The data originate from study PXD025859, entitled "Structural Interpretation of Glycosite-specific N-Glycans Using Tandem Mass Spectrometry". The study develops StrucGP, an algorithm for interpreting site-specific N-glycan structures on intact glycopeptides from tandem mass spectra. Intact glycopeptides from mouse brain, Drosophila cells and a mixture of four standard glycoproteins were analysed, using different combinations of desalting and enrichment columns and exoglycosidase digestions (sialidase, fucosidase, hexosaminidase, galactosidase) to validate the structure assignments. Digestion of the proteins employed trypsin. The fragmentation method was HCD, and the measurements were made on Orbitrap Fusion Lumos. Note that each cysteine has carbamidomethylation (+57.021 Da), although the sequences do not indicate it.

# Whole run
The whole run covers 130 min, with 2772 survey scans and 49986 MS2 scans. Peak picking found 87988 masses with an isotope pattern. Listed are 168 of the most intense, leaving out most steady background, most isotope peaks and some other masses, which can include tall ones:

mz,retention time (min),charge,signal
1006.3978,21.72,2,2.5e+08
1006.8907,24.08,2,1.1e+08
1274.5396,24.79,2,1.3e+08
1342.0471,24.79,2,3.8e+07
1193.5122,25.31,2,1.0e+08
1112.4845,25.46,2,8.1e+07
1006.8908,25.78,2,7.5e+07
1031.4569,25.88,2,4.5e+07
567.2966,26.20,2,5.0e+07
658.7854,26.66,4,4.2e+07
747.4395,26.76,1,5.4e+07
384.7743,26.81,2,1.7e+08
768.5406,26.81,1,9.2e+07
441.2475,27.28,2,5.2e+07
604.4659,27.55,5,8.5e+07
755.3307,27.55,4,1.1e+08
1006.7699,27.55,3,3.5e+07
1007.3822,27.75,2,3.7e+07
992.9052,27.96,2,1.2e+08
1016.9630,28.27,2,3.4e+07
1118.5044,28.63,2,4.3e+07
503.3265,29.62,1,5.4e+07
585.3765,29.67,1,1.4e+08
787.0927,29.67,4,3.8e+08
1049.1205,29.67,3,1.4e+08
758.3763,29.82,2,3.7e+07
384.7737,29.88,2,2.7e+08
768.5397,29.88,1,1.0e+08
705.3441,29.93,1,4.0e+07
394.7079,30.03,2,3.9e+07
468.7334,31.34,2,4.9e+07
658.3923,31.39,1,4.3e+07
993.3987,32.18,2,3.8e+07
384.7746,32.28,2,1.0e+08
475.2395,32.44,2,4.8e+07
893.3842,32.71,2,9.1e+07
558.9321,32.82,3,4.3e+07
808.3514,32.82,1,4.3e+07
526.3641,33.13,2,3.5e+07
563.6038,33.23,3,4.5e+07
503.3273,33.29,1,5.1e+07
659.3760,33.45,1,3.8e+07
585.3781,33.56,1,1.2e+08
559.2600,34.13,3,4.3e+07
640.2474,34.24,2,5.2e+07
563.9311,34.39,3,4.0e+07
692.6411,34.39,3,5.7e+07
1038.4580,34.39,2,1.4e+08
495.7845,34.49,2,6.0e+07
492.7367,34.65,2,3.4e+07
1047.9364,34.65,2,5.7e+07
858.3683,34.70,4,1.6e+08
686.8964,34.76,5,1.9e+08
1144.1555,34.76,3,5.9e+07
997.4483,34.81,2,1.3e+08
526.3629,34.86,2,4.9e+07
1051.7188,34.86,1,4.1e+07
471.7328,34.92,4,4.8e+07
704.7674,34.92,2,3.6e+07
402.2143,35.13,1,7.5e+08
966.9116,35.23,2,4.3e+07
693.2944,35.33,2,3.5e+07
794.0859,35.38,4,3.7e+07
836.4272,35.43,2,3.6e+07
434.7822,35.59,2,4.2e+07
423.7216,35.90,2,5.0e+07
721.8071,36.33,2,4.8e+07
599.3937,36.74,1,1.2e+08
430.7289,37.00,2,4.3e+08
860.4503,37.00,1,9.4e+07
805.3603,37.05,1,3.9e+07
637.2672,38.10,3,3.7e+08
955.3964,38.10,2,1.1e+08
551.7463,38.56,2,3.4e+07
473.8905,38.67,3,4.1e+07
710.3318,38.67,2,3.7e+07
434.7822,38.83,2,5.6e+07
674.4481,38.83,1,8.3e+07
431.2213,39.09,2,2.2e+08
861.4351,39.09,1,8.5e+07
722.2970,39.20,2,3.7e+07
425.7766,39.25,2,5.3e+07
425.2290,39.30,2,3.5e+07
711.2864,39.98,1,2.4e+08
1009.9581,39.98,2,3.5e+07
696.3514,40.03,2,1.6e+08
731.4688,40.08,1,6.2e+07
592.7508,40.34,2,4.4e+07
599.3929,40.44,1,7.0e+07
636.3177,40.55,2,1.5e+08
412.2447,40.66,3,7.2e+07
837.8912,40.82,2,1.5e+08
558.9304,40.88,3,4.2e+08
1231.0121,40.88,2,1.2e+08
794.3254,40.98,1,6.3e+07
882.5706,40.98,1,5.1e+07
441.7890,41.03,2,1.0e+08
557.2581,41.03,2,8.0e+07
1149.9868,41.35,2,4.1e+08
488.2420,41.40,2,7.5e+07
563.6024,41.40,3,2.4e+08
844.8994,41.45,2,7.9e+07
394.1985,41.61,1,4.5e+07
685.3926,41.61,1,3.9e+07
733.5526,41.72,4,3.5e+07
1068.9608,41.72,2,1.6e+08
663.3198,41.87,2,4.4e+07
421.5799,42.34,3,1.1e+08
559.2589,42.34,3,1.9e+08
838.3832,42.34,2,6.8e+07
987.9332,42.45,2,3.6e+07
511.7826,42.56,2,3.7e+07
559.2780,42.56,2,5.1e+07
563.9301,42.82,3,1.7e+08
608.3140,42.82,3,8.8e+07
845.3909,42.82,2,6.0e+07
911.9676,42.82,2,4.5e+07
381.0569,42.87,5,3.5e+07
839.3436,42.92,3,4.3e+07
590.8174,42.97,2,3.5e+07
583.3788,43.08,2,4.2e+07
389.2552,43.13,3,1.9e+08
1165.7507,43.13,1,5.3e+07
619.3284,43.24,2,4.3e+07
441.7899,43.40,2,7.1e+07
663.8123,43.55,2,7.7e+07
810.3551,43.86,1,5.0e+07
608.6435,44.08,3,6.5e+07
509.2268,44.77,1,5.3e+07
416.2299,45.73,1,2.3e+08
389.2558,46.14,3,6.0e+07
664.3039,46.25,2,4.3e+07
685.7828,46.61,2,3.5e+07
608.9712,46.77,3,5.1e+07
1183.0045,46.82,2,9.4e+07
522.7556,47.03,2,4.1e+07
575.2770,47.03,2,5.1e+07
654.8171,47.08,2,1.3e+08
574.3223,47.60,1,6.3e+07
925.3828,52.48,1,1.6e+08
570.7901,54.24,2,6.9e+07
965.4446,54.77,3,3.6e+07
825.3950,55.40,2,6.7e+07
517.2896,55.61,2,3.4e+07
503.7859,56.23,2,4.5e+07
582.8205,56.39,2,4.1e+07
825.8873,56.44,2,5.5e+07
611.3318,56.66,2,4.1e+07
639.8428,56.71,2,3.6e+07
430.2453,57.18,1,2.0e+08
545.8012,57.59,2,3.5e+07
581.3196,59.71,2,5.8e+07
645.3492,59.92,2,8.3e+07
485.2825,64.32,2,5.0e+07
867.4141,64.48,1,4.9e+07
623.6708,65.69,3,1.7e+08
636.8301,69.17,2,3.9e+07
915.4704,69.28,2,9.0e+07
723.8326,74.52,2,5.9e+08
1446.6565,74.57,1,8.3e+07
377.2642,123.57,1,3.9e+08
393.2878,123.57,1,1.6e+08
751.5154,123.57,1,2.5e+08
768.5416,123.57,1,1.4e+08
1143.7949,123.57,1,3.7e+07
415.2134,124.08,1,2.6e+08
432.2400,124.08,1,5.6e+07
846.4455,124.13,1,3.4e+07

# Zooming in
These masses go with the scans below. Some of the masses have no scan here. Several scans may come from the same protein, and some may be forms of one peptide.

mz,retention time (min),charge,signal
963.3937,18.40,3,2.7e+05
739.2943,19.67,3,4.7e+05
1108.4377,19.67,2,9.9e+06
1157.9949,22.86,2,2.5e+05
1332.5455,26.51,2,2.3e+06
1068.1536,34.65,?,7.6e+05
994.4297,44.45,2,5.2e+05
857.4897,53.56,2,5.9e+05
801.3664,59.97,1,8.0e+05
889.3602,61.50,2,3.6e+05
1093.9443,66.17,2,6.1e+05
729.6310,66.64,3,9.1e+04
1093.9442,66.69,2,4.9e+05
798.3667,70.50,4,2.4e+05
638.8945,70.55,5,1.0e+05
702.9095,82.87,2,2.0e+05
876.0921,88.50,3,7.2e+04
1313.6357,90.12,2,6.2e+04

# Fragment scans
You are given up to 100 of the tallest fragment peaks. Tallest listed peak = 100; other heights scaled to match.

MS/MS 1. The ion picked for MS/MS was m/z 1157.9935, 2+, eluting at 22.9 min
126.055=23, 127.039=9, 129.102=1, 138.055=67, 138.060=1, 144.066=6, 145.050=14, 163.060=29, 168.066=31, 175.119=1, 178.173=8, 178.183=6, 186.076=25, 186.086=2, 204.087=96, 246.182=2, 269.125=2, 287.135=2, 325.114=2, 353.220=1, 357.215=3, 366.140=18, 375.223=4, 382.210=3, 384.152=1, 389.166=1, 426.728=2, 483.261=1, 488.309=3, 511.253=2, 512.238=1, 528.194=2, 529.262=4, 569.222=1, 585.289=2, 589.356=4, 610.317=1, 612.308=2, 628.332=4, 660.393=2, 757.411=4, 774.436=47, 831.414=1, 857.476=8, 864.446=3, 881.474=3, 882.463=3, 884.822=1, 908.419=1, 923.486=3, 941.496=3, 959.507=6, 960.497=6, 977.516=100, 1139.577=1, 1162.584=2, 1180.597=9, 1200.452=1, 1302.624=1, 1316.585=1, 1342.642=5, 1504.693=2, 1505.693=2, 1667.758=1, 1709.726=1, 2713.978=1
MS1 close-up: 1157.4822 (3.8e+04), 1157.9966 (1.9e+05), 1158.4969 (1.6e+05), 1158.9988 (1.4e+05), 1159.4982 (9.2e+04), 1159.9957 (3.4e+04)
Ions assigned:
ion	m/z
y1-18	129.10
HexNAc fragment	138.06
HexNAc fragment	144.07
HexNAc-2H2O	168.07
HexNAc-H2O	186.08
b2	186.09
HexNAc	204.09
y2	246.18
b3-18	269.13
b3	287.14
HexHexNAc	366.14
y4	488.31
b5-18	511.25
b5-17	512.24
Hex2HexNAc	528.19
b5	529.26
y5	589.36
b6-18	610.32
b6	628.33
y6	660.39
Y0	774.44
Y1	977.52
Y2	1180.60
Y3	1342.64
Y4	1504.69
Y4 M+1	1505.69
Rank 1: N(+1540.53)ATEIVK
Probability: 0.90

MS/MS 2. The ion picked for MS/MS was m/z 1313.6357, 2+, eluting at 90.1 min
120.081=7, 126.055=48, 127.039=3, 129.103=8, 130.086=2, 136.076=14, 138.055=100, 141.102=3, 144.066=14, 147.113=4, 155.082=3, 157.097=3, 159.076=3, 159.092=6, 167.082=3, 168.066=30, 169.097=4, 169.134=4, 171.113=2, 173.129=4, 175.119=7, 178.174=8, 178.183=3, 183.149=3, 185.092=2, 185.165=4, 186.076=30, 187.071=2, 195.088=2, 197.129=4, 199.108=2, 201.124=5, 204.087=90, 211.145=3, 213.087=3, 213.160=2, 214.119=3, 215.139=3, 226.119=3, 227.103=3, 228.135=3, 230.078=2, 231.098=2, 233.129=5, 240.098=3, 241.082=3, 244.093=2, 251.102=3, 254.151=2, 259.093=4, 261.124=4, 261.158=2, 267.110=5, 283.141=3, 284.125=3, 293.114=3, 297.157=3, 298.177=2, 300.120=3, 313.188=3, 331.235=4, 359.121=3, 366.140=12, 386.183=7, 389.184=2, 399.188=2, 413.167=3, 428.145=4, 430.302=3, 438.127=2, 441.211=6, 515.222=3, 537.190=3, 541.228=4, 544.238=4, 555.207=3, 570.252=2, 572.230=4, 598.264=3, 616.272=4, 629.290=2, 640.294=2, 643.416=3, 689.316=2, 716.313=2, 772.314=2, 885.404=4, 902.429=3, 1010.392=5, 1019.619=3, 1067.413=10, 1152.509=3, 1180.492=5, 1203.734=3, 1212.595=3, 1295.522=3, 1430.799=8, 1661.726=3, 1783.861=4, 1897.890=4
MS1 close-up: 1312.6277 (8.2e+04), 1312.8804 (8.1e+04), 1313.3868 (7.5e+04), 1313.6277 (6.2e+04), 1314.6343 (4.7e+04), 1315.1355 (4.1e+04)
Ions assigned: no ion series assigned
Rank 1: no confident match

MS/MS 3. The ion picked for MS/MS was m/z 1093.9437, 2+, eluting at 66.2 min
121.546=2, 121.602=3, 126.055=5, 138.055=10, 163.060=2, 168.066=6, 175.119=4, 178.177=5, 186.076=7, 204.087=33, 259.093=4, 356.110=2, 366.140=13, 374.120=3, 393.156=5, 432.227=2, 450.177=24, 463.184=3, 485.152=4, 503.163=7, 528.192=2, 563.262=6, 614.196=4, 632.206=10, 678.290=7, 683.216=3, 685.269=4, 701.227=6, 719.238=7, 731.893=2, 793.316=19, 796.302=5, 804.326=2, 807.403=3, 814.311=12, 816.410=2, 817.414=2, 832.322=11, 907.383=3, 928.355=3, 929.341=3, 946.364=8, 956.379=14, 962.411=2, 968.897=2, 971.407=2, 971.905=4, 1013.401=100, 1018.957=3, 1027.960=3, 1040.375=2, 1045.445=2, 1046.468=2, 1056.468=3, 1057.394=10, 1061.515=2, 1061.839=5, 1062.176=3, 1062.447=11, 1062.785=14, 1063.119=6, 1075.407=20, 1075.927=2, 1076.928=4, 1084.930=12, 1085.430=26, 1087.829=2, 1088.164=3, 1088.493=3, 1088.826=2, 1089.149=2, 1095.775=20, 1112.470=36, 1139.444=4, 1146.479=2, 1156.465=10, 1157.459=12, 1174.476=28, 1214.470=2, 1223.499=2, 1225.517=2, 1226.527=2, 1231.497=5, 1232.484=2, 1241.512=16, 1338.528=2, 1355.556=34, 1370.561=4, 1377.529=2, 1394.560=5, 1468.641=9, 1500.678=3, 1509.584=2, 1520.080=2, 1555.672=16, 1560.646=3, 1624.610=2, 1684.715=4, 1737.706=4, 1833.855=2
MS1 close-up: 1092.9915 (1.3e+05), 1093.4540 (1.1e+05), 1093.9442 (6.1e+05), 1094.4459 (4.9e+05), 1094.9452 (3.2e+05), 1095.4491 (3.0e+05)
Ions assigned: no ion series assigned
Rank 1: no peptide assigned

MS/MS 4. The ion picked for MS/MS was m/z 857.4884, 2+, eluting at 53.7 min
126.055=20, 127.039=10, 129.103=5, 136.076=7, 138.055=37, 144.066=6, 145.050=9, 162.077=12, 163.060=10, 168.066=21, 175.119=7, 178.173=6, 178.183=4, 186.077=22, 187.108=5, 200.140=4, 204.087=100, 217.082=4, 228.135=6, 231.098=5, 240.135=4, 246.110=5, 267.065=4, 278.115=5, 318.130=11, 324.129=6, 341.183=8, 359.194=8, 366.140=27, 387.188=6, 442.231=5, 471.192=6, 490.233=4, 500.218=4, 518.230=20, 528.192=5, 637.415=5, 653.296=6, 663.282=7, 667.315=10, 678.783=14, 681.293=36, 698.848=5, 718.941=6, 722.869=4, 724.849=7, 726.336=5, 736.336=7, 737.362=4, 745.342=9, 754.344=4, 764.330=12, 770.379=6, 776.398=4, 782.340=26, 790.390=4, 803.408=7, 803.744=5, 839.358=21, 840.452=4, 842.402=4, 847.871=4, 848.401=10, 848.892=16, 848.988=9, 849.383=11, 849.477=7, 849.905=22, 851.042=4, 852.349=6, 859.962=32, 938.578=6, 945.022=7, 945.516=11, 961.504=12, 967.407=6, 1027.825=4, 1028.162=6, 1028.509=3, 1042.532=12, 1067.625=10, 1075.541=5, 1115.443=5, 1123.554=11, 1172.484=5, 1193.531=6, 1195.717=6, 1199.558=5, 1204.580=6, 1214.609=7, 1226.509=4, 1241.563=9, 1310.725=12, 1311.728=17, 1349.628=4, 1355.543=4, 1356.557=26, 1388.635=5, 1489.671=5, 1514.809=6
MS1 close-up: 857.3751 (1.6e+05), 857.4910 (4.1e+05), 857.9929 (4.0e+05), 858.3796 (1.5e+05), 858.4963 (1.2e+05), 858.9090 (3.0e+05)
Ions assigned:
ion	m/z
imm. Y	136.08
y1	175.12
b2	278.12
y5	637.42
y12^2	718.94
b6	776.40
y8	938.58
y9	1067.63
y10	1195.72
b10	1214.61
Rank 1: YNIQKESTLHLVLR
Probability: 0.70

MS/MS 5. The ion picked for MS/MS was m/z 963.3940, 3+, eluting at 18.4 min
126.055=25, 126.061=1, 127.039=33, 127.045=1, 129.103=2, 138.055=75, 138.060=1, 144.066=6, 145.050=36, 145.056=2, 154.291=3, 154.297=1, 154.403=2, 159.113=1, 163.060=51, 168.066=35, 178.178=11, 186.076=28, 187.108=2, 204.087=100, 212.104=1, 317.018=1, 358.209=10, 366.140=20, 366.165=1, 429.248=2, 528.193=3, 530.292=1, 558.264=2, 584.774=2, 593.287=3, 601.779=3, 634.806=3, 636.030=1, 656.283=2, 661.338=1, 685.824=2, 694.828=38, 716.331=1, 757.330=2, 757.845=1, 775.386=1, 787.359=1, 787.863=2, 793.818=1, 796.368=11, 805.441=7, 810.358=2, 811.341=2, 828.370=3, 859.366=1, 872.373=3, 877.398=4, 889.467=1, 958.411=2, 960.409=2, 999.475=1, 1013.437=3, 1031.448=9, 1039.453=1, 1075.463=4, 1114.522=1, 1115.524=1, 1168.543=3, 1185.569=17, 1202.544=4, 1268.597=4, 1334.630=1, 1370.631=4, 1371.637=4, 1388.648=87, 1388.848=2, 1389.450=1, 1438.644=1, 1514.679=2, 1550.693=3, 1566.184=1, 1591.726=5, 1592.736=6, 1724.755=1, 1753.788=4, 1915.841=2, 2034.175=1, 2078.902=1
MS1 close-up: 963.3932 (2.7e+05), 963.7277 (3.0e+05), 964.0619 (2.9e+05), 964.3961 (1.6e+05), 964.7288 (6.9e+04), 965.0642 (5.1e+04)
Ions assigned:
ion	m/z
y1-18	129.10
HexNAc fragment	138.06
HexNAc fragment	144.07
a2	159.11
HexNAc-2H2O	168.07
HexNAc-H2O	186.08
b2	187.11
HexNAc	204.09
internal PN	212.10
y3	358.21
HexHexNAc	366.14
y4	429.25
Hex2HexNAc	528.19
y5	530.29
Y0^2	593.29
b6	656.28
y6	661.34
Y1^2	694.83
b7	757.33
y7	775.39
Y2^2	796.37
b8-18	810.36
b8-17	811.34
b8	828.37
Y3^2	877.40
Y4^2	958.41
y9	999.48
b10	1039.45
Y0	1185.57
Y1	1388.65
Y2	1591.73
Y2 M+1	1592.74
Y3	1753.79
Y4	1915.84
Rank 1: SVSHN(+1702.58)MTAPNK
Probability: 0.90

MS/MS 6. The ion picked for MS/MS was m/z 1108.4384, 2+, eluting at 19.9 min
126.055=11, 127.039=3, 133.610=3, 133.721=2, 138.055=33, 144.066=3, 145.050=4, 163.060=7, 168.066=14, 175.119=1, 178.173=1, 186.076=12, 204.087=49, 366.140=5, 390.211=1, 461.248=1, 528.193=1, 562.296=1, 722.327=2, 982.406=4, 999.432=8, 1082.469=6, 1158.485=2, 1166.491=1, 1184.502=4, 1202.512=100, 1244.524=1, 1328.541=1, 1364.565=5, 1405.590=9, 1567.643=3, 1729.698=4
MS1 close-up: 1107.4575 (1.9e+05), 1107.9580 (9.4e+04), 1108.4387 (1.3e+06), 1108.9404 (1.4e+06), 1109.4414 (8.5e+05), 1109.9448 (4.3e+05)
Ions assigned:
ion	m/z
HexNAc fragment	138.06
HexNAc fragment	144.07
HexNAc-2H2O	168.07
y1	175.12
HexNAc-H2O	186.08
HexNAc	204.09
HexHexNAc	366.14
y3	390.21
y4	461.25
Hex2HexNAc	528.19
y5	562.30
y6	722.33
Y0	999.43
Y1	1202.51
Y2	1405.59
Y3	1567.64
Y4	1729.70
Rank 1: YN(+1216.42)CTATNR
Probability: 0.90

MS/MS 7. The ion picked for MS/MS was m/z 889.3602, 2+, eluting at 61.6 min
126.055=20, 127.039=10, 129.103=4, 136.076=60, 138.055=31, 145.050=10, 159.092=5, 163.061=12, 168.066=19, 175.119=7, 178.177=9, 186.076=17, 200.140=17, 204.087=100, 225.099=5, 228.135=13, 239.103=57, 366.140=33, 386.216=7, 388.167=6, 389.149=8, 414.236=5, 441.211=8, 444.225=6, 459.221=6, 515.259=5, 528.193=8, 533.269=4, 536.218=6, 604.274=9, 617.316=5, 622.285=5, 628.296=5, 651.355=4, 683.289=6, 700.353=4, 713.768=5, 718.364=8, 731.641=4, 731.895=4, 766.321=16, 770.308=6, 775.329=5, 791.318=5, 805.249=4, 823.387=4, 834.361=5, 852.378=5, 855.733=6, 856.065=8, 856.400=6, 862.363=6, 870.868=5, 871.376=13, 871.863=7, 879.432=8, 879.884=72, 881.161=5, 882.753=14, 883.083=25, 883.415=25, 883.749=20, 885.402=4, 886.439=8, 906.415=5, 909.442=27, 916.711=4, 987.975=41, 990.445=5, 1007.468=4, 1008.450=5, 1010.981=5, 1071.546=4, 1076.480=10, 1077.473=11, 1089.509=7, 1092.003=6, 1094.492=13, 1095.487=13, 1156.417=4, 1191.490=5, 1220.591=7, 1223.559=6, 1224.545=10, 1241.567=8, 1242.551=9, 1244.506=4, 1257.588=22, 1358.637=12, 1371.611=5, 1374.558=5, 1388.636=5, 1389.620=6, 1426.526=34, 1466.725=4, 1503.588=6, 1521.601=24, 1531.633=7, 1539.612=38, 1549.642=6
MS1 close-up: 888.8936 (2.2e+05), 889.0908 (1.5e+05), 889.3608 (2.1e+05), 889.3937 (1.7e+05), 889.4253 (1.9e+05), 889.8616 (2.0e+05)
Ions assigned:
ion	m/z
imm. Y	136.08
y2	239.10
b6-18	441.21
b6	459.22
b7-18	604.27
b7	622.29
b9-18	834.36
b9	852.38
b14	1426.53
b15-18	1521.60
b15	1539.61
Rank 1: GTGGSVYTEDNDDDLYG
Probability: 0.90

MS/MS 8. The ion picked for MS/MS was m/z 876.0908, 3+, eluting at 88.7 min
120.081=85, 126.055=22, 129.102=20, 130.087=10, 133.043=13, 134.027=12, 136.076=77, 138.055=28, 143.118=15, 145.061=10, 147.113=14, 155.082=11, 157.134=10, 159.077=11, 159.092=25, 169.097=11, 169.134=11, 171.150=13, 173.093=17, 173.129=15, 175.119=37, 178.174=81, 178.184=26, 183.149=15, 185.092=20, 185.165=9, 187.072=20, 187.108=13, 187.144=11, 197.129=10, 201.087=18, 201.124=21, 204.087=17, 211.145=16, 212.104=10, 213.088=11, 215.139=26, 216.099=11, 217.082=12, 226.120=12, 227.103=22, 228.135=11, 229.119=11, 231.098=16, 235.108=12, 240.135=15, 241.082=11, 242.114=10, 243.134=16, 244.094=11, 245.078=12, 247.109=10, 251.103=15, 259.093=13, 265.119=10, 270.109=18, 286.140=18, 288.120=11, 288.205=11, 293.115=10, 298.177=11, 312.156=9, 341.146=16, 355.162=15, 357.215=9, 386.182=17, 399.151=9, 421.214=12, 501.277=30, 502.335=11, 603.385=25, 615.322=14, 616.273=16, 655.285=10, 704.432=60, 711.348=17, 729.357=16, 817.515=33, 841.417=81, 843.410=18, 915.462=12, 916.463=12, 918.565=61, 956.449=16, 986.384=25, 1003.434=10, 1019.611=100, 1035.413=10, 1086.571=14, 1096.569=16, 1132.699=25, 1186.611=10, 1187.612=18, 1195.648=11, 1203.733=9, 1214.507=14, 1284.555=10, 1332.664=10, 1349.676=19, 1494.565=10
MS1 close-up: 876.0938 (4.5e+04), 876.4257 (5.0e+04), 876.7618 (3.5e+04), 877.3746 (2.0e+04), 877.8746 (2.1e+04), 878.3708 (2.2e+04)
Ions assigned: no ion series assigned
Rank 1: unassigned

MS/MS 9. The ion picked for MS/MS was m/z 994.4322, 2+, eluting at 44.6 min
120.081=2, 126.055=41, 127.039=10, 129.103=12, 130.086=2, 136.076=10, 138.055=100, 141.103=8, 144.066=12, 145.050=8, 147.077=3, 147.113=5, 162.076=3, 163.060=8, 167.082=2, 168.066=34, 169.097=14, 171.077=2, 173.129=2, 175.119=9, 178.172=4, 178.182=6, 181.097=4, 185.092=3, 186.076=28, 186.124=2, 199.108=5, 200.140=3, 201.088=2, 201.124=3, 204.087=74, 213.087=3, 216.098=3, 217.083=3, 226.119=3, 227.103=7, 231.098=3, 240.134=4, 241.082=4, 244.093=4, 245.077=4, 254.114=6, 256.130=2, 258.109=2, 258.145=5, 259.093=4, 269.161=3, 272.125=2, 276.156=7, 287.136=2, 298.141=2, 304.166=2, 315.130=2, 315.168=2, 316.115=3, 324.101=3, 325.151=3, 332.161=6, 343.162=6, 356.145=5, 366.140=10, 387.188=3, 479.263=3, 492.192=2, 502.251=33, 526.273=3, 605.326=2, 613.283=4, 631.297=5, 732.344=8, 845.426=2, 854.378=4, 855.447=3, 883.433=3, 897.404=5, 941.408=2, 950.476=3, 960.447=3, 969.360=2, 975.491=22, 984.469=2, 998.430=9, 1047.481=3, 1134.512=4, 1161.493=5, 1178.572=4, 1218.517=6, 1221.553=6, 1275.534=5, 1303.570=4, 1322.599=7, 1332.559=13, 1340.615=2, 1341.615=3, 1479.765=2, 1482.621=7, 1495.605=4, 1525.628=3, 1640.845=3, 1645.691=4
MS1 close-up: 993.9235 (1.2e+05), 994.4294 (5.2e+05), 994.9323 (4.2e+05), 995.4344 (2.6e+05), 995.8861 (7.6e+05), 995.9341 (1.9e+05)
Ions assigned:
ion	m/z
y1-18	129.10
y1-17	130.09
imm. Y	136.08
a2	147.08
y1	147.11
b3-18	254.11
y2-18	258.15
b3	272.13
y2	276.16
a4	315.17
b4-18	325.15
b4	343.16
y3-18	387.19
y4	502.25
y5-18	613.28
y5	631.30
y6	732.34
y7	845.43
y8	960.45
y9	1047.48
y10	1134.51
y11	1221.55
y12	1322.60
y13	1482.62
y14	1645.69
Rank 1: SSPAYCTSSSDITEPEQ(+0.98)K
Probability: 0.98

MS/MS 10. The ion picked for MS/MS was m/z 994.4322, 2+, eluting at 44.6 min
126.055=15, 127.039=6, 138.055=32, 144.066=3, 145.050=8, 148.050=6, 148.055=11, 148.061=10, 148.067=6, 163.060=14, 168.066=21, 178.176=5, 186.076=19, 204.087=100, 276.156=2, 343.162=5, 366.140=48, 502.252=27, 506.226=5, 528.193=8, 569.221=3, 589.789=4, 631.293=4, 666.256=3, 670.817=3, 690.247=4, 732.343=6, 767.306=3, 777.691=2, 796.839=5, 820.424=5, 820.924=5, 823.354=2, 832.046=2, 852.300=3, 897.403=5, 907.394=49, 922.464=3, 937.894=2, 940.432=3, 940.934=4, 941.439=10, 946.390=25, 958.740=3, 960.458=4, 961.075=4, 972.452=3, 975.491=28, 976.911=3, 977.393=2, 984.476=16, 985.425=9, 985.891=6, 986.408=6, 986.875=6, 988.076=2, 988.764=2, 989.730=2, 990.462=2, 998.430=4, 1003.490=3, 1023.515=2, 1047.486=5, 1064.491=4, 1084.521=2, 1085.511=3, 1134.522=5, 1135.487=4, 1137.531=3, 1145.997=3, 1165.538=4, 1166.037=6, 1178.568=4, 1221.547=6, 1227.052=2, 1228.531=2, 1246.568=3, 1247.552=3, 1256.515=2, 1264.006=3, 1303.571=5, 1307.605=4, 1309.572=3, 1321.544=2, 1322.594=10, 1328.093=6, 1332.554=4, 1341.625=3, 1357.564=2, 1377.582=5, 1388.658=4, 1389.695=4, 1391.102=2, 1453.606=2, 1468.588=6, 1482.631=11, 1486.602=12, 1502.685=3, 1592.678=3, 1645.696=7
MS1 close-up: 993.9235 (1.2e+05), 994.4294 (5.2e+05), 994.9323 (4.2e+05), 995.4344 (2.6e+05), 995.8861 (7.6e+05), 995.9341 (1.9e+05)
Same precursor as scan 9 and at about the same time. The peaks in common include that scan's y6, y8, y9, y10, y11, y12, y13 and y14.
Ions assigned:
ion	m/z
y2	276.16
b4	343.16
y4	502.25
b5	506.23
y5	631.29
b6	666.26
y6	732.34
b7	767.31
y14^2	823.35
y16^2	907.39
y8	960.46
precursor-18^2	985.43
y9	1047.49
y10	1134.52
y11	1221.55
b12	1256.52
y12	1322.59
b13	1357.56
b14-18	1468.59
y13	1482.63
b14	1486.60
y14	1645.70
Rank 1: SSPAYCTSSSDITEPEQ(+0.98)K
Probability: 0.98

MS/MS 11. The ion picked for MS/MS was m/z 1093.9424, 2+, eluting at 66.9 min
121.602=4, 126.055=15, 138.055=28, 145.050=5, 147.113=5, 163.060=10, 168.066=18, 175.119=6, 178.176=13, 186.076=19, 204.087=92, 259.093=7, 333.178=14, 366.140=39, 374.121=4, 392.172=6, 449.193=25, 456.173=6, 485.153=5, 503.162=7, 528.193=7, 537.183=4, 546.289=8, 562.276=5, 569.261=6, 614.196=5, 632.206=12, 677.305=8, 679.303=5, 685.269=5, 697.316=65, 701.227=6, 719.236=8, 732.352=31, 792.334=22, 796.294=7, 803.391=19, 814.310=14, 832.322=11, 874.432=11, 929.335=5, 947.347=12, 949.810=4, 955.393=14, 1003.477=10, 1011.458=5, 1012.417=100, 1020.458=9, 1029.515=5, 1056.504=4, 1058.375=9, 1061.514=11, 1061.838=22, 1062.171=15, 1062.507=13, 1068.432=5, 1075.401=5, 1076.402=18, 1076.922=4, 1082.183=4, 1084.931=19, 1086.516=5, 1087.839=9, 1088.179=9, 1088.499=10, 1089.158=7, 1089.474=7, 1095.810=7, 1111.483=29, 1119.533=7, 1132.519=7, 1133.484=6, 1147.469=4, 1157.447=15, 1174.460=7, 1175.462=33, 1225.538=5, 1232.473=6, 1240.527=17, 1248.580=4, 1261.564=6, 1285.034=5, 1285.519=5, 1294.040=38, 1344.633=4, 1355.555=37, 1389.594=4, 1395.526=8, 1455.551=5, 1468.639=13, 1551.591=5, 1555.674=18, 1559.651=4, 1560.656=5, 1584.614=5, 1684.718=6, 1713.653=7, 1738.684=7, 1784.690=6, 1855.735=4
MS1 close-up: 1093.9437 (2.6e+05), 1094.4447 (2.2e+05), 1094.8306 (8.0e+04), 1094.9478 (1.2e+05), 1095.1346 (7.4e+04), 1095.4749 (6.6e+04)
Ions assigned:
ion	m/z
y1	175.12
internal EE	259.09
b3	374.12
y3	392.17
y4	449.19
b4-18	485.15
b4	503.16
y5	562.28
b5-18	614.20
b5	632.21
y6	677.31
b6-18	701.23
b6	719.24
y7	792.33
b7-18	814.31
b7	832.32
b8-18	929.34
b8	947.35
y8	955.39
y9	1012.42
b9-18	1058.38
b9	1076.40
precursor-18^2	1084.93
y10	1111.48
a10	1147.47
b10-18	1157.45
b10	1175.46
b11	1232.47
y11	1240.53
y12	1355.56
y13	1468.64
y14	1555.67
y15	1684.72
b15	1738.68
Rank 1: EDEEESLN(+0.98)EVGYDDIGGCR
Probability: 0.99

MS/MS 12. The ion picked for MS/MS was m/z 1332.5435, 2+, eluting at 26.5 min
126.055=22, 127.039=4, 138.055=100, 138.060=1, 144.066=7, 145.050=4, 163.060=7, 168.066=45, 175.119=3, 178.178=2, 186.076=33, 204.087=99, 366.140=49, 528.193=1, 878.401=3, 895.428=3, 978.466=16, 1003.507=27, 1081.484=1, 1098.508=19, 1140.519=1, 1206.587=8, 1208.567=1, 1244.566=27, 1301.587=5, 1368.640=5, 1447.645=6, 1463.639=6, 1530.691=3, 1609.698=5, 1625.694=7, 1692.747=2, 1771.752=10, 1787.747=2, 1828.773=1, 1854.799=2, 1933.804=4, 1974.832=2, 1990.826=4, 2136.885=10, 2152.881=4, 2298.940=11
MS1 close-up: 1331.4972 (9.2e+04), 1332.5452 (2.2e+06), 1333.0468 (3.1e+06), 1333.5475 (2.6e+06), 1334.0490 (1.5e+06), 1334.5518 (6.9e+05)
Ions assigned: no ion series assigned
Rank 1: unidentified

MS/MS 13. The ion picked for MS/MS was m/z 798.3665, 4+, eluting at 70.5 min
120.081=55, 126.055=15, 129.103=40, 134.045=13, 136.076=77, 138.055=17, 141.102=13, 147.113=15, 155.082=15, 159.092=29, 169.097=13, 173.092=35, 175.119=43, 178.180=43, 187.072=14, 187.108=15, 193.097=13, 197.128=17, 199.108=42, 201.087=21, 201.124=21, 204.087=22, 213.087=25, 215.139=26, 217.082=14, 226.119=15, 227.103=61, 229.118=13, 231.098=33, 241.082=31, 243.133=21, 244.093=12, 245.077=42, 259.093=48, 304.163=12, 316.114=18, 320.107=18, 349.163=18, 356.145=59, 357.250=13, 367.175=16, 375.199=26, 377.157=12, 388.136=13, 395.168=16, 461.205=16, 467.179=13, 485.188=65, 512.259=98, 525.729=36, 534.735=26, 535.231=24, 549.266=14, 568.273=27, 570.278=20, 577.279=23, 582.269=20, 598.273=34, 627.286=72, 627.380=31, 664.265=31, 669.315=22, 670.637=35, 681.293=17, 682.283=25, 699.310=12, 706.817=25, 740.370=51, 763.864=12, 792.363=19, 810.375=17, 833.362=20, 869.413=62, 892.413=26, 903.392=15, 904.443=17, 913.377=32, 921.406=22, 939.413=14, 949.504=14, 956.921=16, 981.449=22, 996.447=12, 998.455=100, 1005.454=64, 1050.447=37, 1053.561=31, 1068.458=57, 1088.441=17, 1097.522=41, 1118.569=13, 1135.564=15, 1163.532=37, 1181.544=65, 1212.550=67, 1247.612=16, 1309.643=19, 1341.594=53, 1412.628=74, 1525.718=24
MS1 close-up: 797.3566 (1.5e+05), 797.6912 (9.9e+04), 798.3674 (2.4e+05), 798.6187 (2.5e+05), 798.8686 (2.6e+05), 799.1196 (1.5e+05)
Ions assigned:
ion	m/z
a2	173.09
y1	175.12
internal PE-28	199.11
b2	201.09
internal VE-28	201.12
internal TQ(+0.98)-18	213.09
internal EI-28	215.14
internal ED-28	217.08
internal PE	227.10
internal VE	229.12
internal TQ(+0.98)	231.10
internal EE-18	241.08
internal EI	243.13
internal ED	245.08
internal EE	259.09
y2	304.16
internal AED	316.11
internal PEE	356.15
a4	367.18
y3	375.20
b4-18	377.16
internal EEE	388.14
b4	395.17
b9-18^2	461.21
internal PEEE	485.19
y4	512.26
b10-18^2	525.73
b10^2	534.74
b6-18	535.23
y9^2	549.27
b11-18^2	582.27
internal PEEEL	598.27
y5	627.29
b7-18	664.27
internal PEEELA	669.32
y17^3	670.64
b7	682.28
y12^2	706.82
y6	740.37
b8-18	792.36
b8	810.38
b15^2	833.36
y7	869.41
b9-18	921.41
b9	939.41
y16^2	956.92
y17-18^2	996.45
y8	998.46
y17^2	1005.45
b10-18	1050.45
b10	1068.46
y9	1097.52
b11-18	1163.53
b11	1181.54
y10	1212.55
y11	1341.59
y12	1412.63
y13	1525.72
Rank 1: EAGHGTQ(+0.98)KEEIPEEELAEDVEEIDHAER
Probability: 0.90

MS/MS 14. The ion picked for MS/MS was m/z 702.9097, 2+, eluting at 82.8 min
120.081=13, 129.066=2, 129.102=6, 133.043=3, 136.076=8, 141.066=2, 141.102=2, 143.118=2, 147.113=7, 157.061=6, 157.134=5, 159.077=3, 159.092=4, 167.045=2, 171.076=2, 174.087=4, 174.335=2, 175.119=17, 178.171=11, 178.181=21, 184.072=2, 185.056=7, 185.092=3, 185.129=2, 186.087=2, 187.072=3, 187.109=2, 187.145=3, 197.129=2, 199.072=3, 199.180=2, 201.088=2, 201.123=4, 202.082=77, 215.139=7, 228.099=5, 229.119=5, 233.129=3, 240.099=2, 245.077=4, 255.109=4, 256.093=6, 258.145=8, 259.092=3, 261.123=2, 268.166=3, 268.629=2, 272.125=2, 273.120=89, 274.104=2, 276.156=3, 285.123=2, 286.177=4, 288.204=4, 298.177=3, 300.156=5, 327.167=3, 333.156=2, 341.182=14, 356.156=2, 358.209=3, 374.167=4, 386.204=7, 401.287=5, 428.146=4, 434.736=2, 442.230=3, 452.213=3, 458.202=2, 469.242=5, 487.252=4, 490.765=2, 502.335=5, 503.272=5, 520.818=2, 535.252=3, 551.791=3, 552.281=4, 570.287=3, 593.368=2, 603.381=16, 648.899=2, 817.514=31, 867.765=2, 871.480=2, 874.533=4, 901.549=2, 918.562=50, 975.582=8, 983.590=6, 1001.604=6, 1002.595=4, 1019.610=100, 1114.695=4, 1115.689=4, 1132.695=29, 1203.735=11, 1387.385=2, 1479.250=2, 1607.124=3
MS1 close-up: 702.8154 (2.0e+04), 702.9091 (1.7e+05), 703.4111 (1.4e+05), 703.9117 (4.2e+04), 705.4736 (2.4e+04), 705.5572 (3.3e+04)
Ions assigned:
ion	m/z
internal AL-28	157.13
a2	174.09
y1	175.12
b2-18	184.07
b2-17	185.06
internal AL	185.13
internal NA	186.09
internal LT-28	187.15
internal LT-18	197.13
b2	202.08
internal LT	215.14
b3-18	255.11
b3-17	256.09
internal ALT-18	268.17
b3	273.12
internal ALT	286.18
y2	288.20
a4	358.21
b4	386.20
y3	401.29
b5-18	469.24
b5	487.25
y4	502.34
b6-18	570.29
y11-18^2	593.37
y5	603.38
y7	817.51
y8	918.56
y9-18	1001.60
y9	1019.61
y10	1132.70
y11	1203.74
Rank 1: SNALTTLTTTILR
Probability: 0.99

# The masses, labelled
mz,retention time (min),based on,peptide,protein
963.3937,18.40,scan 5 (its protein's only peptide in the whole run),SVSHN(+1702.58)MTAPNK,Gabra4 (rests on one peptide)
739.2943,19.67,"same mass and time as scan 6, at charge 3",YN(+1216.42)CTATNR,Ncam2
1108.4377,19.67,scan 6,YN(+1216.42)CTATNR,Ncam2
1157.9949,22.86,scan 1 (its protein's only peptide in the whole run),N(+1540.53)ATEIVK,Muc12 (rests on one peptide)
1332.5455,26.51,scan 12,unlabelled,-
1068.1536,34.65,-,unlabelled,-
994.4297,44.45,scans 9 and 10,SSPAYCTSSSDITEPEQ(+0.98)K,Syngap1
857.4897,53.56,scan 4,YNIQKESTLHLVLR (uncertain),"Rps27a (or a close relative), if the peptide is right"
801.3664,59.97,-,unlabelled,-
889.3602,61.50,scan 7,GTGGSVYTEDNDDDLYG,Vcp
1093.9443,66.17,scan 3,unlabelled,-
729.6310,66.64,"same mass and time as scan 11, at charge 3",EDEEESLN(+0.98)EVGYDDIGGCR,Vcp
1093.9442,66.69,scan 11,EDEEESLN(+0.98)EVGYDDIGGCR,Vcp
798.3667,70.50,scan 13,EAGHGTQ(+0.98)KEEIPEEELAEDVEEIDHAER,Atp2b1
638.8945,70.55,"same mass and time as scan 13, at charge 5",EAGHGTQ(+0.98)KEEIPEEELAEDVEEIDHAER,Atp2b1
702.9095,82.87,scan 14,SNALTTLTTTILR,Cd81
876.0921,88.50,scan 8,unlabelled,-
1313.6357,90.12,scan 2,unlabelled,-

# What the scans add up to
- Scans 7 and 11: 2 peptides of Transitional endoplasmic reticulum ATPase (Vcp, Q01853). These scans cover residues 192-210 and 790-806 of its 806 residues.